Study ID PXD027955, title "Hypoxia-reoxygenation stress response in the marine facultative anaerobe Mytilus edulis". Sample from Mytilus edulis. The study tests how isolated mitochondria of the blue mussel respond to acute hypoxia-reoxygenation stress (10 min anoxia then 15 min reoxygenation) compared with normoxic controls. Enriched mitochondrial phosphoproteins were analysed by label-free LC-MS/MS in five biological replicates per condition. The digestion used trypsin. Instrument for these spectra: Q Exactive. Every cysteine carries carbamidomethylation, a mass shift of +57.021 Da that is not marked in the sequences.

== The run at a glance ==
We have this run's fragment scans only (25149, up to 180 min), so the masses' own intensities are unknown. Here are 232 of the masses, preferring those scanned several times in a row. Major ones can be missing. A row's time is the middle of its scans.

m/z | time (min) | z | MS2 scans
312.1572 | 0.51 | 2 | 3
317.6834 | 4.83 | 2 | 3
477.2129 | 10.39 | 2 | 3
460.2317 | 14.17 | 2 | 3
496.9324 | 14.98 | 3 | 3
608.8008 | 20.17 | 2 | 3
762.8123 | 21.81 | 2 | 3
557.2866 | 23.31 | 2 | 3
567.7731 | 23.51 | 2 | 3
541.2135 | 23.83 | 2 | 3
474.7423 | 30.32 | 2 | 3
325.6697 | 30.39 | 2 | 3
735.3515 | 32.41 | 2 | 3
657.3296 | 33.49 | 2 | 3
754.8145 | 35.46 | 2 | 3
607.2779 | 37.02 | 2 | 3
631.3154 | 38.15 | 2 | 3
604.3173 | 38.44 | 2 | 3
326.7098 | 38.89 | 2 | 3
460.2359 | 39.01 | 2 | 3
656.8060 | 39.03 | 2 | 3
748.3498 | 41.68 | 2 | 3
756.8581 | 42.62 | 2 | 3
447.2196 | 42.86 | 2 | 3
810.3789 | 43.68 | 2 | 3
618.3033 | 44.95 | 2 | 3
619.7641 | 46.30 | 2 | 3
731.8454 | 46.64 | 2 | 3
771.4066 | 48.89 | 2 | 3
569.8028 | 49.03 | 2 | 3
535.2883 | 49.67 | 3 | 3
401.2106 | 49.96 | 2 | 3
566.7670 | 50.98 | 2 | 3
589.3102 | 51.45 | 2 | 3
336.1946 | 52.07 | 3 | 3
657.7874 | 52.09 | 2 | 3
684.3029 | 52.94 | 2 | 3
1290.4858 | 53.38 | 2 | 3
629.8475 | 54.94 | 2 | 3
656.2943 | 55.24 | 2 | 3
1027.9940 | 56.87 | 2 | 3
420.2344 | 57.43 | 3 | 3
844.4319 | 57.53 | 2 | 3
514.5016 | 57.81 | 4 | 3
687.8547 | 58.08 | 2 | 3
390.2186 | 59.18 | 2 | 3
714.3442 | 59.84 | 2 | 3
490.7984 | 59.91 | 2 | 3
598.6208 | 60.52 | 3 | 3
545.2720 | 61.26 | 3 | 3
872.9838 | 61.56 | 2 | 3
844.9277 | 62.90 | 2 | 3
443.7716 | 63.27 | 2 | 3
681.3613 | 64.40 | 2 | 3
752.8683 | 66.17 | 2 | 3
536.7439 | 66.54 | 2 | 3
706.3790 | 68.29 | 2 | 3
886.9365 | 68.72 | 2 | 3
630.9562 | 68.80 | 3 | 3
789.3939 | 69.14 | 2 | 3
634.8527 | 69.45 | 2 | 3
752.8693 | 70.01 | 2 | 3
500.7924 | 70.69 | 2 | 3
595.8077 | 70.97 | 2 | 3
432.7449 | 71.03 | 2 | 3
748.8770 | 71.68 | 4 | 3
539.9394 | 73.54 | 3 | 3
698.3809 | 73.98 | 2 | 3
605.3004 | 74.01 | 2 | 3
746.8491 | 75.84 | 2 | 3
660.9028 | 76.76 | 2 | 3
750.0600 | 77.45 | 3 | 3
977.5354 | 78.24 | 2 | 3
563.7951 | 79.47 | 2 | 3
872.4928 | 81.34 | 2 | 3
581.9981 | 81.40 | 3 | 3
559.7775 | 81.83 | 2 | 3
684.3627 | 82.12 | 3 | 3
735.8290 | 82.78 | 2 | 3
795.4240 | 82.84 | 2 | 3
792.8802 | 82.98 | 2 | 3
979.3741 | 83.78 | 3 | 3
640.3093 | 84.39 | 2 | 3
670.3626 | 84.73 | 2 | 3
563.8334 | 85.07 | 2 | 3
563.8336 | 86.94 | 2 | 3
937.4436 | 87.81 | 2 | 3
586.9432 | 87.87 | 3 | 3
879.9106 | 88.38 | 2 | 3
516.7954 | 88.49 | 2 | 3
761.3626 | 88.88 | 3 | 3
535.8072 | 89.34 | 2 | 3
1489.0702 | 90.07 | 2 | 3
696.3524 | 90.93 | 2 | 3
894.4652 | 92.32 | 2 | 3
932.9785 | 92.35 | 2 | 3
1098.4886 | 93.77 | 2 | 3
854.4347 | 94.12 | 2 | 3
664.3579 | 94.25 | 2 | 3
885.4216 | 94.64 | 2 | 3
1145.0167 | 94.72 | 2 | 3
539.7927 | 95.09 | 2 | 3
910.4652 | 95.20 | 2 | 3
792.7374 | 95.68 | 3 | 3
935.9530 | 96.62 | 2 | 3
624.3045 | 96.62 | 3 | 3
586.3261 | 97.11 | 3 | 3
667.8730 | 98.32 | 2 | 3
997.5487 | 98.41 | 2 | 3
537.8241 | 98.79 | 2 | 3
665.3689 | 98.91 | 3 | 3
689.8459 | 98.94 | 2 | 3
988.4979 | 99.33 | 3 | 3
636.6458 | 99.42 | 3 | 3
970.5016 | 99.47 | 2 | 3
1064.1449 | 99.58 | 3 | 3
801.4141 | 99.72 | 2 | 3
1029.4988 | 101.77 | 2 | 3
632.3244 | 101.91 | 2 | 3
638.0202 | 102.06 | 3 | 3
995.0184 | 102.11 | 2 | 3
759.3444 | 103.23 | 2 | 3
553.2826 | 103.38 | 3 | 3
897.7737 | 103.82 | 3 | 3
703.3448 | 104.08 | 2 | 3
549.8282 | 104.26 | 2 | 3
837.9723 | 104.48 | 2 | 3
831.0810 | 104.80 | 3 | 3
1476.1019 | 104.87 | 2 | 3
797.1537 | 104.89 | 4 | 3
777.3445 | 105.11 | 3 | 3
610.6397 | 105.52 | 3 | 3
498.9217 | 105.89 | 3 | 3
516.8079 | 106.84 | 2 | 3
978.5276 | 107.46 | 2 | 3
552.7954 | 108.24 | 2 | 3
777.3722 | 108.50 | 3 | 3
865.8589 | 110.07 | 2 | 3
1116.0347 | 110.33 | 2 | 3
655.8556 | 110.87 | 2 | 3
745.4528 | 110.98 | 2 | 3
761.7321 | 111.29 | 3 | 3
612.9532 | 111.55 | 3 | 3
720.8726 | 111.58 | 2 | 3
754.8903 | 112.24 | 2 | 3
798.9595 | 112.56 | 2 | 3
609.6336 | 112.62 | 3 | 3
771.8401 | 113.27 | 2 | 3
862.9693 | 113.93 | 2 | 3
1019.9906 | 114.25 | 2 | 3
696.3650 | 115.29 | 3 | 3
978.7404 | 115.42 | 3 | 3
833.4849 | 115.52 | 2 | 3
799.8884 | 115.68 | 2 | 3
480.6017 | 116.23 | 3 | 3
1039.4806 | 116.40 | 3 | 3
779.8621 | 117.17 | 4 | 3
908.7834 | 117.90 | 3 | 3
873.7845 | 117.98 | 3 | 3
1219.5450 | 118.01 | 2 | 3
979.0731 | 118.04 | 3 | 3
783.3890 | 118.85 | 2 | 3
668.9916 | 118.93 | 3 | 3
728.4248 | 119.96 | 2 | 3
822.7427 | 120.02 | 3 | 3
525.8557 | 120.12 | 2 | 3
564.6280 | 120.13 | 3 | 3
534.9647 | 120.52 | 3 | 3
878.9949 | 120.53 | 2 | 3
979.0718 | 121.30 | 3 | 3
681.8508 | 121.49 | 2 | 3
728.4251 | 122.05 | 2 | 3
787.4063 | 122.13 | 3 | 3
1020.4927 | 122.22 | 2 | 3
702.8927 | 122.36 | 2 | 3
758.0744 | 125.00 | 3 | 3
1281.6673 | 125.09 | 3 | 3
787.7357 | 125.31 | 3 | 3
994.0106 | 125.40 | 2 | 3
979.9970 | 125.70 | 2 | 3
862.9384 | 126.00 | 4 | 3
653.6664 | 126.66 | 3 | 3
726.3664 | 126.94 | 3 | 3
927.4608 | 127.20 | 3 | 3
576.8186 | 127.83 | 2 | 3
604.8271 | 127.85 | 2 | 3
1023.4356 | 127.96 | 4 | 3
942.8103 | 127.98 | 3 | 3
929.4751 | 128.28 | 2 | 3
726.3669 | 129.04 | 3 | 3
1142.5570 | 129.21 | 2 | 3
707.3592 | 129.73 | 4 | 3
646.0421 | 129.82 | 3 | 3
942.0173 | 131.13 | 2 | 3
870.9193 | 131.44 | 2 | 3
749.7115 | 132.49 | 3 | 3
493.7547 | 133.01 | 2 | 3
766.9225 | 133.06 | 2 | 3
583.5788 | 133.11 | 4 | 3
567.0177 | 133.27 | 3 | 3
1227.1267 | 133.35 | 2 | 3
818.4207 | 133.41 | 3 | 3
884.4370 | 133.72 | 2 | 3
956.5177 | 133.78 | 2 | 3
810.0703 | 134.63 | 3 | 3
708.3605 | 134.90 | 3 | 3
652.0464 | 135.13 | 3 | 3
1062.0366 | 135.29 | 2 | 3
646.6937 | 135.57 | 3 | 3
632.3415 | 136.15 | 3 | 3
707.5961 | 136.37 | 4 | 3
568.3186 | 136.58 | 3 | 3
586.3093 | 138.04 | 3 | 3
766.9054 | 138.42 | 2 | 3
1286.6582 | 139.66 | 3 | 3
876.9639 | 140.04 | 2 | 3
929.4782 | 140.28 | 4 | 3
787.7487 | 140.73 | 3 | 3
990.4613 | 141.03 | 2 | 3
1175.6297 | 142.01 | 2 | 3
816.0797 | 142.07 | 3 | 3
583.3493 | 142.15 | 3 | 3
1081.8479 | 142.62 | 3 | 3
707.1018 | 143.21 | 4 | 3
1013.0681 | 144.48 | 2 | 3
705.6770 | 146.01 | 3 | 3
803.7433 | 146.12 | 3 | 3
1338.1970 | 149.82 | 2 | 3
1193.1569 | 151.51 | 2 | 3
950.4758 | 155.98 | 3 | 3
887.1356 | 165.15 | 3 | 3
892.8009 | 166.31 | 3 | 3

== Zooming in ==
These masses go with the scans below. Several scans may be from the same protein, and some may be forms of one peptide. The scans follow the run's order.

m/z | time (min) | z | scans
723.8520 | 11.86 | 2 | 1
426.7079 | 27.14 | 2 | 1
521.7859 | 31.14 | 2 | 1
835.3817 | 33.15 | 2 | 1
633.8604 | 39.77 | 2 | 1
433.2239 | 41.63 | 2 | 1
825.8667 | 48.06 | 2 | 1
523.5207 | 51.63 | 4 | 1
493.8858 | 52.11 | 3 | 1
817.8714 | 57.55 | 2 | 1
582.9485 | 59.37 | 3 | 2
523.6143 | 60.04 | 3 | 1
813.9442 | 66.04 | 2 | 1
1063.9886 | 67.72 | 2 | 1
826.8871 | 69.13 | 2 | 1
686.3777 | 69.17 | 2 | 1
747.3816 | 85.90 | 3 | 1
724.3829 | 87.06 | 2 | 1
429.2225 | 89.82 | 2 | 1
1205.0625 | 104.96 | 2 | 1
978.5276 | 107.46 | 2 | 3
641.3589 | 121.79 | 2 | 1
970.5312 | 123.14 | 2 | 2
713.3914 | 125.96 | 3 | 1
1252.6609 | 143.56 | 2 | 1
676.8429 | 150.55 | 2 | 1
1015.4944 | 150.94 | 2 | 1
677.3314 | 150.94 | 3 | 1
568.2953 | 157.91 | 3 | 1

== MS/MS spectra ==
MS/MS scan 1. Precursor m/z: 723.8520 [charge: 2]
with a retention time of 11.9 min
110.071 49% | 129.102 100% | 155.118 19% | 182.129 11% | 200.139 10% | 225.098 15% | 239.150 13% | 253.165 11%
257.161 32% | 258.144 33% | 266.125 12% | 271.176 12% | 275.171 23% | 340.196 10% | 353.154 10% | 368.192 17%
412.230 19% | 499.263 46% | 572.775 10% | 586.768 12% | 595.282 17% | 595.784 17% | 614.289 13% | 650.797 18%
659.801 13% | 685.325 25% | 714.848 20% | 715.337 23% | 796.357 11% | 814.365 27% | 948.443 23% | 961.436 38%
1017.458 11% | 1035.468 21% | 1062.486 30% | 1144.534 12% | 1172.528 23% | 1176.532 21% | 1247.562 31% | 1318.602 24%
Potential peptides:
1. KAANTFEADSHQK (99%)
Protein: Dolichyl-diphosphooligosaccharide--protein glycosyltransferase subunit 2 (MEDL_56107, A0A8S3UP20)
Labelled peaks:
110.071 imm(H)
129.102 y_1-H2O+
182.129 b_2-H2O+
200.139 b_2+
225.098 internal SH
253.165 b_3-H2O+
257.161 y_2-H2O+
258.144 y_2-NH3+
266.125 internal HQ
271.176 b_3+
275.171 y_2+
353.154 internal SHQ
368.192 b_4-NH3+
412.230 y_3+
499.263 y_4+
586.768 b_11++
614.289 y_5+
650.797 b_12++
659.801 y_12++
685.325 y_6+
714.848 precursor-H2O++
715.337 precursor-NH3++
796.357 y_7-H2O+
814.365 y_7+
948.443 b_9+
961.436 y_8+
1017.458 b_10-H2O+
1035.468 b_10+
1062.486 y_9+
1144.534 a_11+
1172.528 b_11+
1176.532 y_10+
1247.562 y_11+
1318.602 y_12+

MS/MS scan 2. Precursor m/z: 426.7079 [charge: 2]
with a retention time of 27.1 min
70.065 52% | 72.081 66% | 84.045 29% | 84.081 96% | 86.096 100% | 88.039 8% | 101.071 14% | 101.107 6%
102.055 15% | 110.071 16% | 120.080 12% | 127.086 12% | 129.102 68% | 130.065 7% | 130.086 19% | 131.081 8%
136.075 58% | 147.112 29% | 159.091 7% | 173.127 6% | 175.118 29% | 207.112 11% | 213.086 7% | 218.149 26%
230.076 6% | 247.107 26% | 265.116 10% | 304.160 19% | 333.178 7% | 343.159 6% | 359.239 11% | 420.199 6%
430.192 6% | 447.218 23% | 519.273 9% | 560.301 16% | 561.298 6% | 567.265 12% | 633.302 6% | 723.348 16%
Potential peptides:
1. EYLNDAK (95%)
Protein: Insulin-like peptide receptor,Discoidin domain-containing receptor 2 (MEDL_51160, A0A8S3TYT1)
Labelled peaks:
84.045 imm(E-H2O)
84.081 imm(K-NH3)
86.096 imm(L/I)
88.039 imm(D)
101.107 imm(K)
102.055 a_1+
129.102 y_1-H2O+
130.086 y_1-NH3+
136.075 imm(Y)
147.112 y_1+
218.149 y_2+
265.116 a_2+
333.178 y_3+
343.159 internal LND
430.192 y_4-NH3+
447.218 y_4+
560.301 y_5+

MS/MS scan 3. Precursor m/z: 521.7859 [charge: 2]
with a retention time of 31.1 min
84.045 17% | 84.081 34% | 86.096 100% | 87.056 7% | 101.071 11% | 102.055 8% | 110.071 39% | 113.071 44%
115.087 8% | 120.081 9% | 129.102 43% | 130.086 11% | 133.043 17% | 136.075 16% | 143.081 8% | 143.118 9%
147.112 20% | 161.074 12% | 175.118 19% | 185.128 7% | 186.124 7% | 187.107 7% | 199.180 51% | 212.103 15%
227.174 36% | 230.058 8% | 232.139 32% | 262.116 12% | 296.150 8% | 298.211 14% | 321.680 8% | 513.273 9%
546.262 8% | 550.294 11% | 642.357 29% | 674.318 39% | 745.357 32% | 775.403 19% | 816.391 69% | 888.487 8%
Potential peptides:
1. LLAAGAQADGR (99%)
Protein: PARP (MEDL_31155, A0A8S3S6V7)
Labelled peaks:
84.045 imm(Q-NH3)
86.096 imm(L/I)
101.071 imm(Q)
115.087 internal AA-CO
143.081 internal AA
175.118 y_1+
185.128 internal LA
199.180 a_2+
227.174 b_2+
232.139 y_2+
298.211 b_3+
513.273 precursor-NH3++
546.262 y_5+
674.318 y_7+
745.357 y_8+
816.391 y_9+

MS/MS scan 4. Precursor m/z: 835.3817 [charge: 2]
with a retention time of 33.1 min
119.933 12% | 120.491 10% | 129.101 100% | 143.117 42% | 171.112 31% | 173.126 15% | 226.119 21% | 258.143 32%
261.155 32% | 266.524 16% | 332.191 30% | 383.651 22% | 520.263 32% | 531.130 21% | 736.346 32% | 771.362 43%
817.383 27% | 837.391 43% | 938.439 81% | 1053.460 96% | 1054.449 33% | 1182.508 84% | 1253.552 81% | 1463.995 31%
Potential peptides:
1. GLSGTAEDTTTDSTANK with an M+1 precursor (99%)
Protein: SPAG9 (MEDL_18120, A0A8S3R385)
Labelled peaks:
129.101 y_1-H2O+
143.117 a_2+
171.112 b_2+
258.143 b_3+
261.155 y_2+
332.191 y_3+
520.263 y_5+
736.346 y_7+
837.391 y_8+
938.439 y_9+
1053.460 y_10+
1182.508 y_11+
1253.552 y_12+

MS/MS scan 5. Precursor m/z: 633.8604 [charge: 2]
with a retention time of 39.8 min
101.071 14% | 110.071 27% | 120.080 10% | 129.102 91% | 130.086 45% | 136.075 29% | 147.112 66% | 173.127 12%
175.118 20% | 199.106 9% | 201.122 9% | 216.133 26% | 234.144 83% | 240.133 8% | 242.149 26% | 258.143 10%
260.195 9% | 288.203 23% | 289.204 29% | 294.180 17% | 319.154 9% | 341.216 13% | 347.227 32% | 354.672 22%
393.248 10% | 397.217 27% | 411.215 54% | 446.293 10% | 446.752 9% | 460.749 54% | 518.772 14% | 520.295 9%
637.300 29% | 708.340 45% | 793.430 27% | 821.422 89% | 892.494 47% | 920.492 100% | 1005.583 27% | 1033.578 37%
Potential peptides:
1. HLRDDAIVLSK (99%)
Protein: Dolichyl-diphosphooligosaccharide--protein glycosyltransferase subunit 2 (MEDL_56107, A0A8S3UP20)
Labelled peaks:
110.071 imm(H)
129.102 y_1-H2O+
130.086 y_1-NH3+
147.112 y_1+
173.127 internal LS-CO
201.122 internal LS
216.133 y_2-H2O+
234.144 y_2+
319.154 b_5++
347.227 y_3+
354.672 b_6++
411.215 b_7++
446.293 y_4+
460.749 b_8++
637.300 b_5+
708.340 b_6+
793.430 a_7+
821.422 b_7+
892.494 a_8+
920.492 b_8+
1005.583 a_9+
1033.578 b_9+

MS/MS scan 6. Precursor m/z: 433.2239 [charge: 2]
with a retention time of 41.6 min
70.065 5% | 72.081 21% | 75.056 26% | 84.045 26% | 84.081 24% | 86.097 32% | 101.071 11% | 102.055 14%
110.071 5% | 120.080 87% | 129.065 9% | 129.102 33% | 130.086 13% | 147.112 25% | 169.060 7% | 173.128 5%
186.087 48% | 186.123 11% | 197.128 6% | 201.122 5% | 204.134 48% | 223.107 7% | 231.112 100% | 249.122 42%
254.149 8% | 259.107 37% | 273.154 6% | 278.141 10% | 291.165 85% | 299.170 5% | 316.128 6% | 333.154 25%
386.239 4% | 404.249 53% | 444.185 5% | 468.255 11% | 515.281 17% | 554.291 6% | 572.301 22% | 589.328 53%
Potential peptides:
1. EFGQLSGK (99%)
Protein: Dolichyl-diphosphooligosaccharide--protein glycosyltransferase subunit 2 (MEDL_56107, A0A8S3UP20)
Labelled peaks:
84.045 imm(E-H2O)
84.081 imm(K-NH3)
86.097 imm(L/I)
101.071 imm(Q)
102.055 a_1+
120.080 imm(F)
129.102 y_1-H2O+
130.086 y_1-NH3+
147.112 y_1+
173.128 internal LS-CO
186.087 internal GQ
186.123 y_2-H2O+
201.122 internal LS
204.134 y_2+
249.122 a_2+
259.107 b_2-H2O+
273.154 y_3-H2O+
291.165 y_3+
299.170 internal GQL
316.128 b_3-H2O+
333.154 internal FGQ
386.239 y_4-H2O+
404.249 y_4+
444.185 b_4-H2O+
515.281 y_5-NH3+
572.301 y_6-NH3+
589.328 y_6+

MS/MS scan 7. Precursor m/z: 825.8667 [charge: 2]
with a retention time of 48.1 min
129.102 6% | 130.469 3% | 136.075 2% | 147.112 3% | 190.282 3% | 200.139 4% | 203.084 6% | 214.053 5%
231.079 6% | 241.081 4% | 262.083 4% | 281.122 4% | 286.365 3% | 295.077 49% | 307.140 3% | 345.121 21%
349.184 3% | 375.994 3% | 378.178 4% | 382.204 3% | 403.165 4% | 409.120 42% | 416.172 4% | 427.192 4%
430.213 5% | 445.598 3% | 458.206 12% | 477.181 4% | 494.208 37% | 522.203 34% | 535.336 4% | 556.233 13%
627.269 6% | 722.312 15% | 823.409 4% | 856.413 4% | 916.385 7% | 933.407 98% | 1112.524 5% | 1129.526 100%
Potential peptides:
1. M(ox)M(ox)NIPVPNSQEACK (99%)
Protein: Dolichyl-diphosphooligosaccharide--protein glycosyltransferase subunit 2 (MEDL_56107, A0A8S3UP20)
Labelled peaks:
129.102 y_1-H2O+
147.112 y_1+
231.079 b_2-CH4SO+
262.083 internal M(ox)N
295.077 b_2+
307.140 y_2+
345.121 b_3-CH4SO+
378.178 y_3+
409.120 b_3+
427.192 internal PNSQ
458.206 y_8-H2O++
494.208 a_4+
522.203 b_4+
556.233 internal PNSQE
627.269 internal PNSQEA
722.312 y_6+
916.385 y_8-NH3+
933.407 y_8+
1129.526 y_10+

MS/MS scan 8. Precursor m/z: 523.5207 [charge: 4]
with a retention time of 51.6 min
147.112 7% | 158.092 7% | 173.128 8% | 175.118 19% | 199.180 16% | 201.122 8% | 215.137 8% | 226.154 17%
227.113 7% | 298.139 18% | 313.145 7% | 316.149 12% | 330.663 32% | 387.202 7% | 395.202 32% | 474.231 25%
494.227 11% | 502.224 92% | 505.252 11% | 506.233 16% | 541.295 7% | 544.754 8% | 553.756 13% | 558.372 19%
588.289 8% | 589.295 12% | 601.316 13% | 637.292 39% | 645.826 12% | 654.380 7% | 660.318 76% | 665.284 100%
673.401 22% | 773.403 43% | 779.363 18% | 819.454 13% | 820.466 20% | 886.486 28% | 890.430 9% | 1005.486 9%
Potential peptides:
1. SREEYPKDTVILHQYGR (99%)
Protein: Failed axon connections-like protein (MEDL_21561, A0A8S3RD17)
Labelled peaks:
158.092 y_1-NH3+
173.128 internal TV-CO
175.118 y_1+
201.122 internal TV
226.154 internal PK
227.113 b_2-NH3+
298.139 internal DTV-H2O
316.149 internal DTV
330.663 y_5++
387.202 y_6++
395.202 y_3+
474.231 a_4+
494.227 b_8-H2O++
502.224 b_4+
505.252 y_4-H2O+
506.233 y_4-NH3+
541.295 internal PKDTV
544.754 b_9-H2O++
553.756 b_9++
601.316 y_10++
637.292 a_5+
654.380 internal PKDTVI
660.318 y_5+
665.284 b_5+
773.403 y_6+
886.486 y_7+
890.430 b_7+

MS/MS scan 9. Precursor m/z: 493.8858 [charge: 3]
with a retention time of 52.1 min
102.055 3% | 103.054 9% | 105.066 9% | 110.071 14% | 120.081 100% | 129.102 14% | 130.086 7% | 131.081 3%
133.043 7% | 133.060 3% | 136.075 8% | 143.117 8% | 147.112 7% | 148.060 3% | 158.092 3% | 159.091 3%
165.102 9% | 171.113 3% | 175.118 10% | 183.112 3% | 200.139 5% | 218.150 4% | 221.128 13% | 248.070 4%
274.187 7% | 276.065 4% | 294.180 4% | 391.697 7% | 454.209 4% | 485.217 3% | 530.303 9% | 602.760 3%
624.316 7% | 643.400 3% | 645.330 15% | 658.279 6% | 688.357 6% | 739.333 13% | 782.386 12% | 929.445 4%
Potential peptides:
1. FQDCFHDNIQR (99%)
Protein: Insulin-like peptide receptor,Discoidin domain-containing receptor 2 (MEDL_51160, A0A8S3TYT1)
Labelled peaks:
110.071 imm(H)
120.081 imm(F)
133.043 imm(C(cam))
158.092 y_1-NH3+
175.118 y_1+
248.070 internal DC-CO
276.065 internal DC
391.697 y_6++
530.303 y_4+
602.760 y_9++
645.330 y_5+
658.279 y_10-NH3++
782.386 y_6+

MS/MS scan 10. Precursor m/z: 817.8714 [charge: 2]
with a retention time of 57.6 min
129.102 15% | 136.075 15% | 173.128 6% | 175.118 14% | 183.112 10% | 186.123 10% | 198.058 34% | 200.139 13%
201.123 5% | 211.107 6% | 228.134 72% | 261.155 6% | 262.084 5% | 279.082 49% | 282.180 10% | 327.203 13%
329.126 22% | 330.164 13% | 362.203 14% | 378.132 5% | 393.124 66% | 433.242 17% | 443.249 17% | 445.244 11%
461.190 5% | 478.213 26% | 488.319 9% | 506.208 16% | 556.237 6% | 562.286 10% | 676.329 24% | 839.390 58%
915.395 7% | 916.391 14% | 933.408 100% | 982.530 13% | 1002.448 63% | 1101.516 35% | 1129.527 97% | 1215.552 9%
Compared with scan 7, the neutral mass is about 15.99 Da lighter. Recurring here: scan 7's y_8+ and y_10+. Moved by the same mass: scan 7's b_2+ to 279.082, b_3+ to 393.124, b_4+ to 506.208.
Potential peptides:
1. M(ox)MNIPVPNSQEACK (50%)
2. MM(ox)NIPVPNSQEACK (35%)
Localization is not certain.
Protein: Dolichyl-diphosphooligosaccharide--protein glycosyltransferase subunit 2 (MEDL_56107, A0A8S3UP20)
Labelled peaks for the leading candidate:
129.102 y_1-H2O+
279.082 b_2+
329.126 b_3-CH4SO+
393.124 b_3+
478.213 a_4+
506.208 b_4+
556.237 internal PNSQE
915.395 y_8-H2O+
933.408 y_8+
1129.527 y_10+

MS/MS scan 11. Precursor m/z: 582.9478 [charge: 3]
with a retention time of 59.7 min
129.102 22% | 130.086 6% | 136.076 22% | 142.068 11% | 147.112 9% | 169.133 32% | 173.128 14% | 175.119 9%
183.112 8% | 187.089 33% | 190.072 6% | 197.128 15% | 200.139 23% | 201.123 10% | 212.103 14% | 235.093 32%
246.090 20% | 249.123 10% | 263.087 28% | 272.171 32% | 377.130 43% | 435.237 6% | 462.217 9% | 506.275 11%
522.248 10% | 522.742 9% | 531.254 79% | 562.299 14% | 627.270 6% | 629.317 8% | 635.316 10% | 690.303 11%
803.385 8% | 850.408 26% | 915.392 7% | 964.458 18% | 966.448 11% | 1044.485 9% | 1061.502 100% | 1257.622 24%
Potential peptides:
1. MMNIPVPNSQEACKK (99%)
Protein: Dolichyl-diphosphooligosaccharide--protein glycosyltransferase subunit 2 (MEDL_56107, A0A8S3UP20)
Labelled peaks:
129.102 y_1-H2O+
130.086 y_1-NH3+
147.112 y_1+
169.133 internal PV-CO
197.128 internal PV
212.103 internal PN
235.093 a_2+
246.090 internal MN
263.087 b_2+
377.130 b_3+
435.237 y_3+
506.275 y_4+
522.248 y_9-H2O++
522.742 y_9-NH3++
531.254 y_9++
627.270 internal PNSQEA
629.317 y_11++
635.316 y_5+
850.408 y_7+
964.458 y_8+
966.448 b_9-H2O+
1061.502 y_9+
1257.622 y_11+

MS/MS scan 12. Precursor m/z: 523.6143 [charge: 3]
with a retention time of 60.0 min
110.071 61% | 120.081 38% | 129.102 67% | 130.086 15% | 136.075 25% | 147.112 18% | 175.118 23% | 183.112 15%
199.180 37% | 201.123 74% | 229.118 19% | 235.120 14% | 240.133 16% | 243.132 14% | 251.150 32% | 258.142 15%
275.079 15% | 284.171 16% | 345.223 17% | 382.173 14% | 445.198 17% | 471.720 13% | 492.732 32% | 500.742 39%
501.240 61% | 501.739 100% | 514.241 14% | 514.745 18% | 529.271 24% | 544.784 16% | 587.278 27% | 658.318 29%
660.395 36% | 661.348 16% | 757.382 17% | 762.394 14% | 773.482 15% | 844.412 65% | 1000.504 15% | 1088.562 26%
Potential peptides:
1. ILEVNGVSVEGSTHK (99%)
Protein: SNX27 (MEDL_30530, A0A8S3S6W6)
Labelled peaks:
110.071 imm(H)
129.102 y_1-H2O+
130.086 y_1-NH3+
147.112 y_1+
199.180 a_2+
284.171 y_2+
529.271 y_5+
658.318 y_6+
757.382 y_7+
844.412 y_8+
1000.504 y_10+

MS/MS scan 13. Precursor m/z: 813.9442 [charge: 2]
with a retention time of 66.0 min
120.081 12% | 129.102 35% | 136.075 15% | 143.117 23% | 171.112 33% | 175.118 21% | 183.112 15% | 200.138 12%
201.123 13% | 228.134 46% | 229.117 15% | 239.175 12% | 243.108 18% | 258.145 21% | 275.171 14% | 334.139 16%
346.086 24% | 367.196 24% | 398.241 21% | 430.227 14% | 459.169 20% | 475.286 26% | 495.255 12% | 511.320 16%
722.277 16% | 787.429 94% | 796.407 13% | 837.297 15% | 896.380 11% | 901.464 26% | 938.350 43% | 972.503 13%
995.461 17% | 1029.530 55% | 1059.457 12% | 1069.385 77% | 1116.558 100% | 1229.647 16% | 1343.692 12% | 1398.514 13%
Potential peptides:
1. AVLNLSGANPSQTVQK (99%)
Protein: PARP (MEDL_31155, A0A8S3S6V7)
Labelled peaks:
129.102 y_1-H2O+
143.117 a_2+
171.112 b_2+
183.112 internal LS-H2O
200.138 internal LN-CO
201.123 internal LS
228.134 internal LN
243.108 internal GAN
258.145 y_2-NH3+
275.171 y_2+
398.241 b_4+
475.286 y_4+
511.320 b_5+
787.429 y_7+
901.464 y_8+
972.503 y_9+
1029.530 y_10+
1116.558 y_11+
1229.647 y_12+
1343.692 y_13+

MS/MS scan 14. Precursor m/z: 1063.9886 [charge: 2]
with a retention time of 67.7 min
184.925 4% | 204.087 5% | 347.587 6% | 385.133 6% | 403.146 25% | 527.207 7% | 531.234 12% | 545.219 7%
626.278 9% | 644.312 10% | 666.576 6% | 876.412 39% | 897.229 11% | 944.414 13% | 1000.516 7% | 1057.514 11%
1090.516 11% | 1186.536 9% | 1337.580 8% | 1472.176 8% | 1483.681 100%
Potential peptides:
1. AATGEDVPAEELGGADLHCSK (90%)
Protein: methylcrotonoyl-CoA carboxylase (MEDL_20769, A0A8S3RI43)
Labelled peaks:
403.146 internal TGED
527.207 b_6-H2O+
531.234 y_4+
545.219 b_6+
626.278 b_7-H2O+
644.312 y_5+
944.414 y_9+
1057.514 y_10+
1186.536 y_11+
1483.681 b_16+

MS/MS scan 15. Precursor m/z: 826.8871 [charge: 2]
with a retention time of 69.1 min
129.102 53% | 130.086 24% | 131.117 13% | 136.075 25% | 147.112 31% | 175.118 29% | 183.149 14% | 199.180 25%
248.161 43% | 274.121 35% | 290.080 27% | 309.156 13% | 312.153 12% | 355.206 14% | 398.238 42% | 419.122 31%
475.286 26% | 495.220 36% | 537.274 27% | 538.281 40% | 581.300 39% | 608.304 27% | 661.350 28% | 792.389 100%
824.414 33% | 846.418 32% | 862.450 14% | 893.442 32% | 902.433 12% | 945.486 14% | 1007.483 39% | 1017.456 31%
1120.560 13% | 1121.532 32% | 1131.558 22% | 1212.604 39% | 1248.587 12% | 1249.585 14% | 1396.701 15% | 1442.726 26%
Potential peptides:
1. ICEELNTPSLSCTK with an M+1 precursor (99%)
Protein: Endonuclease/exonuclease/phosphatase family domain-containing protein 1 (MEDL_10752, A0A8S3QG54)
Labelled peaks:
129.102 y_1-H2O+
130.086 y_1-NH3+
147.112 y_1+
248.161 y_2+
274.121 b_2+
419.122 internal CEE
495.220 y_4+
608.304 y_5+
792.389 y_7+
893.442 y_8+
1007.483 y_9+
1120.560 y_10+

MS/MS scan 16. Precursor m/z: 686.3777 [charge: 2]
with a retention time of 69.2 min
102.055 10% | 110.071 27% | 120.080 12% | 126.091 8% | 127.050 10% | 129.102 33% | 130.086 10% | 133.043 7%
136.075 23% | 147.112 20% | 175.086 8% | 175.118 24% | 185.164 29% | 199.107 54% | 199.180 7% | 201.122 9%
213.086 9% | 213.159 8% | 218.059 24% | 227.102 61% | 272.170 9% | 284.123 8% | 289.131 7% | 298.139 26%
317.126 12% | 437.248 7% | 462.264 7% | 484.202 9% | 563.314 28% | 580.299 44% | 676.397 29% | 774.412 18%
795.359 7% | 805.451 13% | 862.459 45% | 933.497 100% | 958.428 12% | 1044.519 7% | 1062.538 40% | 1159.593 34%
Potential peptides:
1. LVPEAGEITTSVR (99%)
Protein: RUN and FYVE domain-containing protein 2,Protein RUFY3,RUN and FYVE domain-containing protein 1 (MEDL_25204, A0A8S3RRM0)
Labelled peaks:
102.055 imm(E)
175.118 y_1+
185.164 a_2+
199.107 internal PE-CO
213.159 b_2+
227.102 internal PE
298.139 internal PEA
462.264 y_4+
484.202 internal PEAGE
563.314 y_5+
580.299 y_11++
676.397 y_6+
862.459 y_8+
933.497 y_9+
1062.538 y_10+
1159.593 y_11+

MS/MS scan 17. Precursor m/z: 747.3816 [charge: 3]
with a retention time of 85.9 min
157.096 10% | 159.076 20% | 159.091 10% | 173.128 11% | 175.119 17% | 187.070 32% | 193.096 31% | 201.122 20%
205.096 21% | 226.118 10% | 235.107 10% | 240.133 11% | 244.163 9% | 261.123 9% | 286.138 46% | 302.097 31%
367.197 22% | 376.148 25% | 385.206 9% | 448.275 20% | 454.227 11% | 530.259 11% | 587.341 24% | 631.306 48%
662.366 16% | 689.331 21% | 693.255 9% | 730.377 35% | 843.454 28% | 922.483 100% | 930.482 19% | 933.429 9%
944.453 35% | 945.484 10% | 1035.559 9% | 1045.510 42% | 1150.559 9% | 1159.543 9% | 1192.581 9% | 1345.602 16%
Potential peptides:
1. VGEVVM(ox)DDSQKIPYDVTLSK with an M+1 precursor (90%)
Protein: PARP (MEDL_31155, A0A8S3S6V7)
Labelled peaks:
157.096 b_2+
286.138 b_3+
367.197 b_4-H2O+
376.148 internal PYD
385.206 b_4+
448.275 y_4+
631.306 b_6+
662.366 y_6+
922.483 y_8+
1035.559 y_9+

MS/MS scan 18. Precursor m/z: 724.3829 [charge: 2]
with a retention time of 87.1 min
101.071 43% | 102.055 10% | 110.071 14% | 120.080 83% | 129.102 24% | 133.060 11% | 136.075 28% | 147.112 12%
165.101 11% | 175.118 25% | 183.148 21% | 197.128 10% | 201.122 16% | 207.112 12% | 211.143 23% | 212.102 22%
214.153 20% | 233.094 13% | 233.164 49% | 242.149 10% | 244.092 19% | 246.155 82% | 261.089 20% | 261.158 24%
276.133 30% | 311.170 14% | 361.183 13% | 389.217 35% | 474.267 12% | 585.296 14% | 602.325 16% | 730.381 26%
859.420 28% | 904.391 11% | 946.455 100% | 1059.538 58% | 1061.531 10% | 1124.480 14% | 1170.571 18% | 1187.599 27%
Potential peptides:
1. LFQLSEQQLDAR (99%)
Protein: SNX27 (MEDL_30530, A0A8S3S6W6)
Labelled peaks:
101.071 imm(Q)
102.055 imm(E)
120.080 imm(F)
175.118 y_1+
201.122 internal LS
214.153 internal QL-CO
233.164 a_2+
242.149 internal QL
246.155 y_2+
261.158 b_2+
276.133 internal FQ
361.183 y_3+
389.217 b_3+
474.267 y_4+
585.296 y_5-NH3+
602.325 y_5+
730.381 y_6+
859.420 y_7+
946.455 y_8+
1059.538 y_9+
1170.571 y_10-NH3+
1187.599 y_10+

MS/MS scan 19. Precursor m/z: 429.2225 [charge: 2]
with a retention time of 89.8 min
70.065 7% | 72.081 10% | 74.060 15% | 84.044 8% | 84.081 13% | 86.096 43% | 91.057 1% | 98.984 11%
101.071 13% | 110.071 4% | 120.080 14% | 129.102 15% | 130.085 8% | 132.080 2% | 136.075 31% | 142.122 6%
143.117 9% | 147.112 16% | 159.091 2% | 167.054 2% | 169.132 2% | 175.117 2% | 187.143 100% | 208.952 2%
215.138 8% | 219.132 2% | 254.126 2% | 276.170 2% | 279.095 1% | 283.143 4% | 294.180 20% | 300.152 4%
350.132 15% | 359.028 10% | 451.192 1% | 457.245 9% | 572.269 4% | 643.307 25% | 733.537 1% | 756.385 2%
Potential peptides:
1. TLADYFK (99%)
Protein: RUN and FYVE domain-containing protein 2,Protein RUFY3,RUN and FYVE domain-containing protein 1 (MEDL_25204, A0A8S3RRM0)
Labelled peaks:
74.060 a_1+
84.081 imm(K-NH3)
86.096 imm(L/I)
120.080 imm(F)
129.102 y_1-H2O+
130.085 y_1-NH3+
136.075 imm(Y)
147.112 y_1+
187.143 a_2+
215.138 b_2+
276.170 y_2-H2O+
279.095 internal DY
294.180 y_2+
300.152 internal LAD
350.132 internal ADY
457.245 y_3+
572.269 y_4+
643.307 y_5+
756.385 y_6+

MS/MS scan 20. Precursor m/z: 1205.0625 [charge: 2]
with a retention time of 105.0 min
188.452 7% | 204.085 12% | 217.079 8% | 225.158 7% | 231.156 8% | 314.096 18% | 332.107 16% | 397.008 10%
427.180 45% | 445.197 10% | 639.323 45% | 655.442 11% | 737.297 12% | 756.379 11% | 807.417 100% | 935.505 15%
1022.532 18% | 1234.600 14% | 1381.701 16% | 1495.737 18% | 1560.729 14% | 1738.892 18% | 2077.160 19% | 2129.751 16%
Potential peptides:
1. DESLYEINFM(ox)ESKPAPGFYR (90%)
Protein: Dolichyl-diphosphooligosaccharide--protein glycosyltransferase subunit 2 (MEDL_56107, A0A8S3UP20)
Labelled peaks:
217.079 a_2+
314.096 b_3-H2O+
332.107 b_3+
427.180 b_4-H2O+
445.197 b_4+
639.323 y_5+
737.297 b_6+
807.417 y_7+
935.505 y_8+
1022.532 y_9+
1495.737 y_13-CH4SO+

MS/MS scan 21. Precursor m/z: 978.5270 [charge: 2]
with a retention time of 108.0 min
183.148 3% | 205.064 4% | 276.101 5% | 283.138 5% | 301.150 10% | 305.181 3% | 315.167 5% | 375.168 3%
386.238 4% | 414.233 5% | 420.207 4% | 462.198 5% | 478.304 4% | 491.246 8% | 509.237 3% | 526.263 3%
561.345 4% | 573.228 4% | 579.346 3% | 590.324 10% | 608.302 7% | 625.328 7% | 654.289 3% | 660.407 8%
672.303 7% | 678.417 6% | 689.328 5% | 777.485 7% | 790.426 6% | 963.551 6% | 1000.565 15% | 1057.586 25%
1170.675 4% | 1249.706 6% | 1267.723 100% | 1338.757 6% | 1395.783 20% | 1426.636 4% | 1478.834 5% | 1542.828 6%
Potential peptides:
1. VSNLM(ox)GAPLGPLTVVADSAK (99%)
Protein: Dolichyl-diphosphooligosaccharide--protein glycosyltransferase subunit 2 (MEDL_56107, A0A8S3UP20)
Labelled peaks:
205.064 internal M(ox)G
276.101 internal M(ox)GA
283.138 b_3-H2O+
301.150 b_3+
305.181 y_3+
315.167 internal SNL
375.168 internal NLM(ox)
386.238 a_4+
414.233 b_4+
420.207 y_4+
462.198 internal SNLM(ox)
478.304 internal PLGPL
491.246 y_5+
579.346 internal PLGPLT
625.328 b_7-CH4SO+
672.303 b_7-NH3+
689.328 b_7+
790.426 y_8+
1000.565 y_10+
1057.586 y_11+
1170.675 y_12+
1249.706 y_13-H2O+
1267.723 y_13+
1338.757 y_14+
1395.783 y_15+
1542.828 y_16+

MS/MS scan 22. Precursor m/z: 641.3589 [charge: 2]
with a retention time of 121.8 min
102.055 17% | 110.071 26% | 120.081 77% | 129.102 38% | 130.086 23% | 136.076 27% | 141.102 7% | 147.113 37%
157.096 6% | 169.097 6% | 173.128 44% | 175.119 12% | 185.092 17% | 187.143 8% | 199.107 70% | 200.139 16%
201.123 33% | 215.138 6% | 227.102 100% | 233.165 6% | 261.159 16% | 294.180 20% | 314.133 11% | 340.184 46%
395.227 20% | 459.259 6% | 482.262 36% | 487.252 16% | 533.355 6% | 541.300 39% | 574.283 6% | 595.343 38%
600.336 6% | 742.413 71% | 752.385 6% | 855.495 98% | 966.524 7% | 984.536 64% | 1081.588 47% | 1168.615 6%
Potential peptides:
1. ISPELFLSTFK (99%)
Protein: Protein unc-93 homolog A,UNC93-like protein (MEDL_1108, A0A8S3PS14)
Labelled peaks:
102.055 imm(E)
120.081 imm(F)
129.102 y_1-H2O+
130.086 y_1-NH3+
147.113 y_1+
157.096 internal SP-CO
173.128 a_2+
185.092 internal SP
199.107 internal PE-CO
201.123 b_2+
227.102 internal PE
233.165 internal LF-CO
261.159 internal LF
294.180 y_2+
314.133 internal SPE
340.184 internal PEL
395.227 y_3+
482.262 y_4+
487.252 internal PELF
541.300 y_9++
595.343 y_5+
600.336 internal PELFL
742.413 y_6+
855.495 y_7+
966.524 y_8-H2O+
984.536 y_8+
1081.588 y_9+
1168.615 y_10+

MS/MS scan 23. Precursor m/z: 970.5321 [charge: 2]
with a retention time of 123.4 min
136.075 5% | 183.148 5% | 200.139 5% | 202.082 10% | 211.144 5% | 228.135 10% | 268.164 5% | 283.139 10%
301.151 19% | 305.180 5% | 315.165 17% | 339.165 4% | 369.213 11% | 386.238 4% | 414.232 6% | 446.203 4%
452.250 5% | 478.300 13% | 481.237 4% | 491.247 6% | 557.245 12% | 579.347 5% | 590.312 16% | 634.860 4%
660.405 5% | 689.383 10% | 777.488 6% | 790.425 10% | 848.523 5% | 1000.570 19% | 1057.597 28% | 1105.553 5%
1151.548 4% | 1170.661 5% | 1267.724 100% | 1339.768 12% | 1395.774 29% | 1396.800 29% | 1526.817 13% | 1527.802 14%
Against scan 21, this peptide measures about 15.99 Da lighter. Shared peaks include scan 21's y_3+, y_5+, y_8+, y_10+, y_11+, y_12+, y_13+ and y_15+. Moved by the same mass: that scan's y_16+ to 1526.817.
Potential peptides:
1. VSNLMGAPLGPLTVVADSAK (99%)
Protein: Dolichyl-diphosphooligosaccharide--protein glycosyltransferase subunit 2 (MEDL_56107, A0A8S3UP20)
Labelled peaks:
183.148 internal PL-CO
200.139 y_2-H2O+
202.082 internal SN
211.144 internal PL
228.135 internal NL
268.164 internal PLG
283.139 b_3-H2O+
301.151 b_3+
305.180 y_3+
315.165 internal SNL
369.213 internal GPLT
386.238 a_4+
414.232 b_4+
446.203 internal SNLM
478.300 internal PLGPL
491.247 y_5+
579.347 internal PLGPLT
590.312 y_6+
689.383 y_7+
790.425 y_8+
1000.570 y_10+
1057.597 y_11+
1170.661 y_12+
1267.724 y_13+
1395.774 y_15+
1526.817 y_16+

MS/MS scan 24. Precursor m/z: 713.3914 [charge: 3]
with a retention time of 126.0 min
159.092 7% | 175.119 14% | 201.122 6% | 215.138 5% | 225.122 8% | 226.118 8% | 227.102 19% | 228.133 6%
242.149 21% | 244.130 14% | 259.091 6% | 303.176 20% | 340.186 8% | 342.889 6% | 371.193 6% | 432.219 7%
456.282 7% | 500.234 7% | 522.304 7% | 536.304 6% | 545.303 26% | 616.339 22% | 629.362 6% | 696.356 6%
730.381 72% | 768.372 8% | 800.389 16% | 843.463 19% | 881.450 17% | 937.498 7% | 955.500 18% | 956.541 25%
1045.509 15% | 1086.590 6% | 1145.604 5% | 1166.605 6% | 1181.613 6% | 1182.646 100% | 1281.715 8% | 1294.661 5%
Potential peptides:
1. LQEEIDKVPELINAIEQR with an M+1 precursor (99%)
Protein: Endonuclease/exonuclease/phosphatase family domain-containing protein 1 (MEDL_10752, A0A8S3QG54)
Labelled peaks:
175.119 y_1+
225.122 b_2-NH3+
227.102 internal PE
228.133 internal IN
242.149 b_2+
244.130 internal DK
259.091 internal EE
303.176 y_2+
340.186 internal PEL
371.193 b_3+
432.219 y_3+
456.282 internal IDKV
500.234 b_4+
545.303 y_4+
616.339 y_5+
730.381 y_6+
843.463 y_7+
937.498 b_8-H2O+
955.500 b_8+
956.541 y_8+
1181.613 b_10+
1182.646 y_10+
1281.715 y_11+

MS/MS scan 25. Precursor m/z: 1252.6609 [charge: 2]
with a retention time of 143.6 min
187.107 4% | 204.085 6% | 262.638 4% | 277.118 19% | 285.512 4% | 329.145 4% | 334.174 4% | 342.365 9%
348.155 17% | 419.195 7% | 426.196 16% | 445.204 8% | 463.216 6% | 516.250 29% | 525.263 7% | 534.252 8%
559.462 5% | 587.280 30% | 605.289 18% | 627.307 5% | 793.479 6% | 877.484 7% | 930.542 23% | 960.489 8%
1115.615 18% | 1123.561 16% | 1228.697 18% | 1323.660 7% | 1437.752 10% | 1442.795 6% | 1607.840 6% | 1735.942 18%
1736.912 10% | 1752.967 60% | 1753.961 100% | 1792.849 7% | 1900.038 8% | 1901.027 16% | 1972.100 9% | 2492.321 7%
Potential peptides:
1. SVFEAAFPVNDVINAHYSILGLK (99%)
Protein: Dolichyl-diphosphooligosaccharide--protein glycosyltransferase subunit 2 (MEDL_56107, A0A8S3UP20)
Labelled peaks:
187.107 b_2+
277.118 internal FE
329.145 internal VND
334.174 b_3+
348.155 internal FEA
426.196 internal PVND
445.204 b_4-H2O+
463.216 b_4+
516.250 b_5-H2O+
525.263 internal PVNDV
534.252 b_5+
587.280 b_6-H2O+
605.289 b_6+
793.479 y_7+
930.542 y_8+
1115.615 y_10+
1228.697 y_11+
1442.795 y_13+
1735.942 y_16-NH3+
1752.967 y_16+
1753.961 y_16+ iso1
1900.038 y_17+
1901.027 y_17+ iso1

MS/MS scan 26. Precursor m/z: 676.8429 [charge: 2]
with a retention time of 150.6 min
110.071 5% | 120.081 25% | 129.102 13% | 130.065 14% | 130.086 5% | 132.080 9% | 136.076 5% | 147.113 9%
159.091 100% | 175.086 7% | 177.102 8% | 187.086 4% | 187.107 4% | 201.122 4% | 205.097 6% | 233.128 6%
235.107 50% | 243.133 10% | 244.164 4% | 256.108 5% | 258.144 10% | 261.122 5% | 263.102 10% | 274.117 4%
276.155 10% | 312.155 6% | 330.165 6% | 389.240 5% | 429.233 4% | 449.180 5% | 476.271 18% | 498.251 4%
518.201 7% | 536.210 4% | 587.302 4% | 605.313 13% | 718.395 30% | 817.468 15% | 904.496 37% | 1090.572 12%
Potential peptides:
1. DFWSVLESIEK (99%)
Protein: RUN and FYVE domain-containing protein 2,Protein RUFY3,RUN and FYVE domain-containing protein 1 (MEDL_25204, A0A8S3RRM0)
Labelled peaks:
120.081 imm(F)
129.102 y_1-H2O+
130.086 y_1-NH3+
147.113 y_1+
159.091 imm(W)
187.107 internal SV
201.122 internal SI
235.107 a_2+
243.133 internal LE
256.108 internal WS-H2O
258.144 y_2-H2O+
263.102 b_2+
274.117 internal WS
276.155 y_2+
312.155 internal LES-H2O
330.165 internal LES
389.240 y_3+
429.233 internal SVLE
449.180 b_3+
476.271 y_4+
518.201 b_4-H2O+
536.210 b_4+
587.302 y_5-H2O+
605.313 y_5+
718.395 y_6+
817.468 y_7+
904.496 y_8+
1090.572 y_9+

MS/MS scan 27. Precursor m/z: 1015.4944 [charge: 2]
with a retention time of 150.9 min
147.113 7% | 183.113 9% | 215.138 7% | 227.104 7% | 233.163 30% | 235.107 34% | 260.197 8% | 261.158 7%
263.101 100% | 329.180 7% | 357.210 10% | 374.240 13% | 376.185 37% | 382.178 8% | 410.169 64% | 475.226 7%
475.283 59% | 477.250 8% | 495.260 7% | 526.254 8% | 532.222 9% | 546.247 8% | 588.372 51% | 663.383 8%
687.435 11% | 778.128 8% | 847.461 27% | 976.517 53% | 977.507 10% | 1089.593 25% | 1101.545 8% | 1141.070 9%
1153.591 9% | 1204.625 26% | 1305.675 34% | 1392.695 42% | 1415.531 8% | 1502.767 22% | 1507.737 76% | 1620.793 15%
Potential peptides:
1. FDFLDSTDIECVLTNIK (99%)
Protein: PARP (MEDL_31155, A0A8S3S6V7)
Labelled peaks:
147.113 y_1+
215.138 internal LT
233.163 internal FL-CO
235.107 a_2+
260.197 y_2+
261.158 internal FL
263.101 b_2+
329.180 internal LTN
357.210 y_3-NH3+
374.240 y_3+
376.185 internal DFL
382.178 a_3+
410.169 b_3+
475.283 y_4+
588.372 y_5+
687.435 y_6+
847.461 y_7+
976.517 y_8+
1089.593 y_9+
1204.625 y_10+
1305.675 y_11+
1392.695 y_12+
1507.737 y_13+
1620.793 y_14+

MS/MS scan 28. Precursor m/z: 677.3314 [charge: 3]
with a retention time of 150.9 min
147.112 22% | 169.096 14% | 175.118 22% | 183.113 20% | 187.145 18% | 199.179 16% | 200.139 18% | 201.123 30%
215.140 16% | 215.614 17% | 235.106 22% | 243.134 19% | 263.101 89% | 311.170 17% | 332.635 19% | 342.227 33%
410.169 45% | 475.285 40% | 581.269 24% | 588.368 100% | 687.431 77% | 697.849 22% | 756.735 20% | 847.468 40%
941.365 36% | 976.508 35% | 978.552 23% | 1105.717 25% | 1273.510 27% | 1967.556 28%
The same neutral mass as scan 27, at another charge and at about the same time. Recurring here: that scan's b_2+, b_3+, y_1+, y_4+, y_5+, y_6+, y_7+ and y_8+.
Potential peptides:
1. FDFLDSTDIECVLTNIK (99%)
Protein: PARP (MEDL_31155, A0A8S3S6V7)
Labelled peaks:
147.112 y_1+
235.106 a_2+
243.134 internal IE
263.101 b_2+
410.169 b_3+
475.285 y_4+
588.368 y_5+
687.431 y_6+
847.468 y_7+
976.508 y_8+

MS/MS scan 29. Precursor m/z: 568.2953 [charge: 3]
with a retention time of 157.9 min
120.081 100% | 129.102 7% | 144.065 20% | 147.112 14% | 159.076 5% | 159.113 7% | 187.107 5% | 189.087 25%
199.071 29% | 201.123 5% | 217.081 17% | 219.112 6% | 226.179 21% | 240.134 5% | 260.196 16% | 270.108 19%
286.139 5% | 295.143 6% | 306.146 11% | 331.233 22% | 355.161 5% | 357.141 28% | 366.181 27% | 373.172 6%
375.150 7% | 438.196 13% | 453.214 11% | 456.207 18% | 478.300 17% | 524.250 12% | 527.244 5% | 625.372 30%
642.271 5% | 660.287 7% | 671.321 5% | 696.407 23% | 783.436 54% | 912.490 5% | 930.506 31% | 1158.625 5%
Potential peptides:
1. DTASVADIFSAFFALK (99%)
Protein: Dolichyl-diphosphooligosaccharide--protein glycosyltransferase subunit 2 (MEDL_56107, A0A8S3UP20)
Labelled peaks:
120.081 imm(F)
129.102 y_1-H2O+
147.112 y_1+
159.076 internal AS
159.113 internal SV-CO
187.107 internal SV
189.087 a_2+
199.071 b_2-H2O+
217.081 b_2+
219.112 internal AF
260.196 y_2+
270.108 b_3-H2O+
286.139 internal VAD
295.143 internal FF
306.146 internal FSA
331.233 y_3+
357.141 b_4-H2O+
366.181 internal AFF
373.172 internal SVAD
375.150 b_4+
453.214 internal FSAF
456.207 b_5-H2O+
478.300 y_4+
527.244 b_6-H2O+
625.372 y_5+
642.271 b_7-H2O+
660.287 b_7+
696.407 y_6+
783.436 y_7+
912.490 y_8-H2O+
930.506 y_8+
1158.625 y_10+

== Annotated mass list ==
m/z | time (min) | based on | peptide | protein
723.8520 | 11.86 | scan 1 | KAANTFEADSHQK | Dolichyl-diphosphooligosaccharide--protein glycosyltransferase subunit 2 (A0A8S3UP20)
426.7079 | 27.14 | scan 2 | EYLNDAK | Insulin-like peptide receptor,Discoidin domain-containing receptor 2 (A0A8S3TYT1)
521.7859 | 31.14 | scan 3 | LLAAGAQADGR | PARP (A0A8S3S6V7)
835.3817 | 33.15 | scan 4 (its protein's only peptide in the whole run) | GLSGTAEDTTTDSTANK with an M+1 precursor | SPAG9 (A0A8S3R385) (rests on one peptide)
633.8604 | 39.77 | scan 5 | HLRDDAIVLSK | Dolichyl-diphosphooligosaccharide--protein glycosyltransferase subunit 2 (A0A8S3UP20)
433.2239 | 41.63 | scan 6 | EFGQLSGK | Dolichyl-diphosphooligosaccharide--protein glycosyltransferase subunit 2 (A0A8S3UP20)
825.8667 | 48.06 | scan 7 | M(ox)M(ox)NIPVPNSQEACK | Dolichyl-diphosphooligosaccharide--protein glycosyltransferase subunit 2 (A0A8S3UP20)
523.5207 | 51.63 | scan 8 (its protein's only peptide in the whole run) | SREEYPKDTVILHQYGR | Failed axon connections-like protein (A0A8S3RD17) (rests on one peptide)
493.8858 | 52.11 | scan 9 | FQDCFHDNIQR | Insulin-like peptide receptor,Discoidin domain-containing receptor 2 (A0A8S3TYT1)
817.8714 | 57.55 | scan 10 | M(ox)MNIPVPNSQEACK (site uncertain) | Dolichyl-diphosphooligosaccharide--protein glycosyltransferase subunit 2 (A0A8S3UP20)
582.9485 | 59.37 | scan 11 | MMNIPVPNSQEACKK | Dolichyl-diphosphooligosaccharide--protein glycosyltransferase subunit 2 (A0A8S3UP20)
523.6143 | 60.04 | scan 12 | ILEVNGVSVEGSTHK | SNX27 (A0A8S3S6W6)
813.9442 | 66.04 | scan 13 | AVLNLSGANPSQTVQK | PARP (A0A8S3S6V7)
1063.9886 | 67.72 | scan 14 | AATGEDVPAEELGGADLHCSK | methylcrotonoyl-CoA carboxylase (A0A8S3RI43)
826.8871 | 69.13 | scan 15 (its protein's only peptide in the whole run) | ICEELNTPSLSCTK with an M+1 precursor | Endonuclease/exonuclease/phosphatase family domain-containing protein 1 (A0A8S3QG54) (rests on one peptide)
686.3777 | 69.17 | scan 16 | LVPEAGEITTSVR | RUN and FYVE domain-containing protein 2,Protein RUFY3,RUN and FYVE domain-containing protein 1 (A0A8S3RRM0)
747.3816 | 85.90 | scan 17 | VGEVVM(ox)DDSQKIPYDVTLSK with an M+1 precursor | PARP (A0A8S3S6V7)
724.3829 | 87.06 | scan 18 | LFQLSEQQLDAR | SNX27 (A0A8S3S6W6)
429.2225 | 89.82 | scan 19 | TLADYFK | RUN and FYVE domain-containing protein 2,Protein RUFY3,RUN and FYVE domain-containing protein 1 (A0A8S3RRM0)
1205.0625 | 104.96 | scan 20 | DESLYEINFM(ox)ESKPAPGFYR | Dolichyl-diphosphooligosaccharide--protein glycosyltransferase subunit 2 (A0A8S3UP20)
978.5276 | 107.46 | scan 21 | VSNLM(ox)GAPLGPLTVVADSAK | Dolichyl-diphosphooligosaccharide--protein glycosyltransferase subunit 2 (A0A8S3UP20)
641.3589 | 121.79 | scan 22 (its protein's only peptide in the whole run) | ISPELFLSTFK | Protein unc-93 homolog A,UNC93-like protein (A0A8S3PS14) (rests on one peptide)
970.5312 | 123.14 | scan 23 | VSNLMGAPLGPLTVVADSAK | Dolichyl-diphosphooligosaccharide--protein glycosyltransferase subunit 2 (A0A8S3UP20)
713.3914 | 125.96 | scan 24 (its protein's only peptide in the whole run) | LQEEIDKVPELINAIEQR with an M+1 precursor | Endonuclease/exonuclease/phosphatase family domain-containing protein 1 (A0A8S3QG54) (rests on one peptide)
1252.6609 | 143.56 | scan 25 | SVFEAAFPVNDVINAHYSILGLK | Dolichyl-diphosphooligosaccharide--protein glycosyltransferase subunit 2 (A0A8S3UP20)
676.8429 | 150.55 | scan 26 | DFWSVLESIEK | RUN and FYVE domain-containing protein 2,Protein RUFY3,RUN and FYVE domain-containing protein 1 (A0A8S3RRM0)
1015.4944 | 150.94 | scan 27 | FDFLDSTDIECVLTNIK | PARP (A0A8S3S6V7)
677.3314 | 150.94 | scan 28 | FDFLDSTDIECVLTNIK | PARP (A0A8S3S6V7)
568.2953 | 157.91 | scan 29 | DTASVADIFSAFFALK | Dolichyl-diphosphooligosaccharide--protein glycosyltransferase subunit 2 (A0A8S3UP20)

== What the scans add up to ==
- Scans 1, 5, 6, 7, 10, 11, 20, 21, 23, 25 and 29: 9 peptides of Dolichyl-diphosphooligosaccharide--protein glycosyltransferase subunit 2 (MEDL_56107, A0A8S3UP20). These scans cover residues 36-73, 116-131, 288-318, 325-344, 402-414 and 472-479 of its 612 residues.
- Scans 2 and 9: 2 peptides of Insulin-like peptide receptor,Discoidin domain-containing receptor 2 (MEDL_51160, A0A8S3TYT1). These scans cover residues 265-275 and 299-305 of its 510 residues.
- Scans 3, 13, 17, 27 and 28: 4 peptides of PARP (MEDL_31155, A0A8S3S6V7). These scans cover residues 131-147, 1160-1175, 1295-1305 and 2054-2073 of its 2264 residues.
- Scans 12 and 18: 2 peptides of SNX27 (MEDL_30530, A0A8S3S6W6). These scans cover residues 81-95 and 204-215 of its 505 residues.
- Scans 15 and 24: 2 peptides of Endonuclease/exonuclease/phosphatase family domain-containing protein 1 (MEDL_10752, A0A8S3QG54). These scans cover residues 127-140 and 231-248 of its 371 residues.
- Scans 16, 19 and 26: 3 peptides of RUN and FYVE domain-containing protein 2,Protein RUFY3,RUN and FYVE domain-containing protein 1 (MEDL_25204, A0A8S3RRM0). These scans cover residues 100-123 and 147-153 of its 480 residues.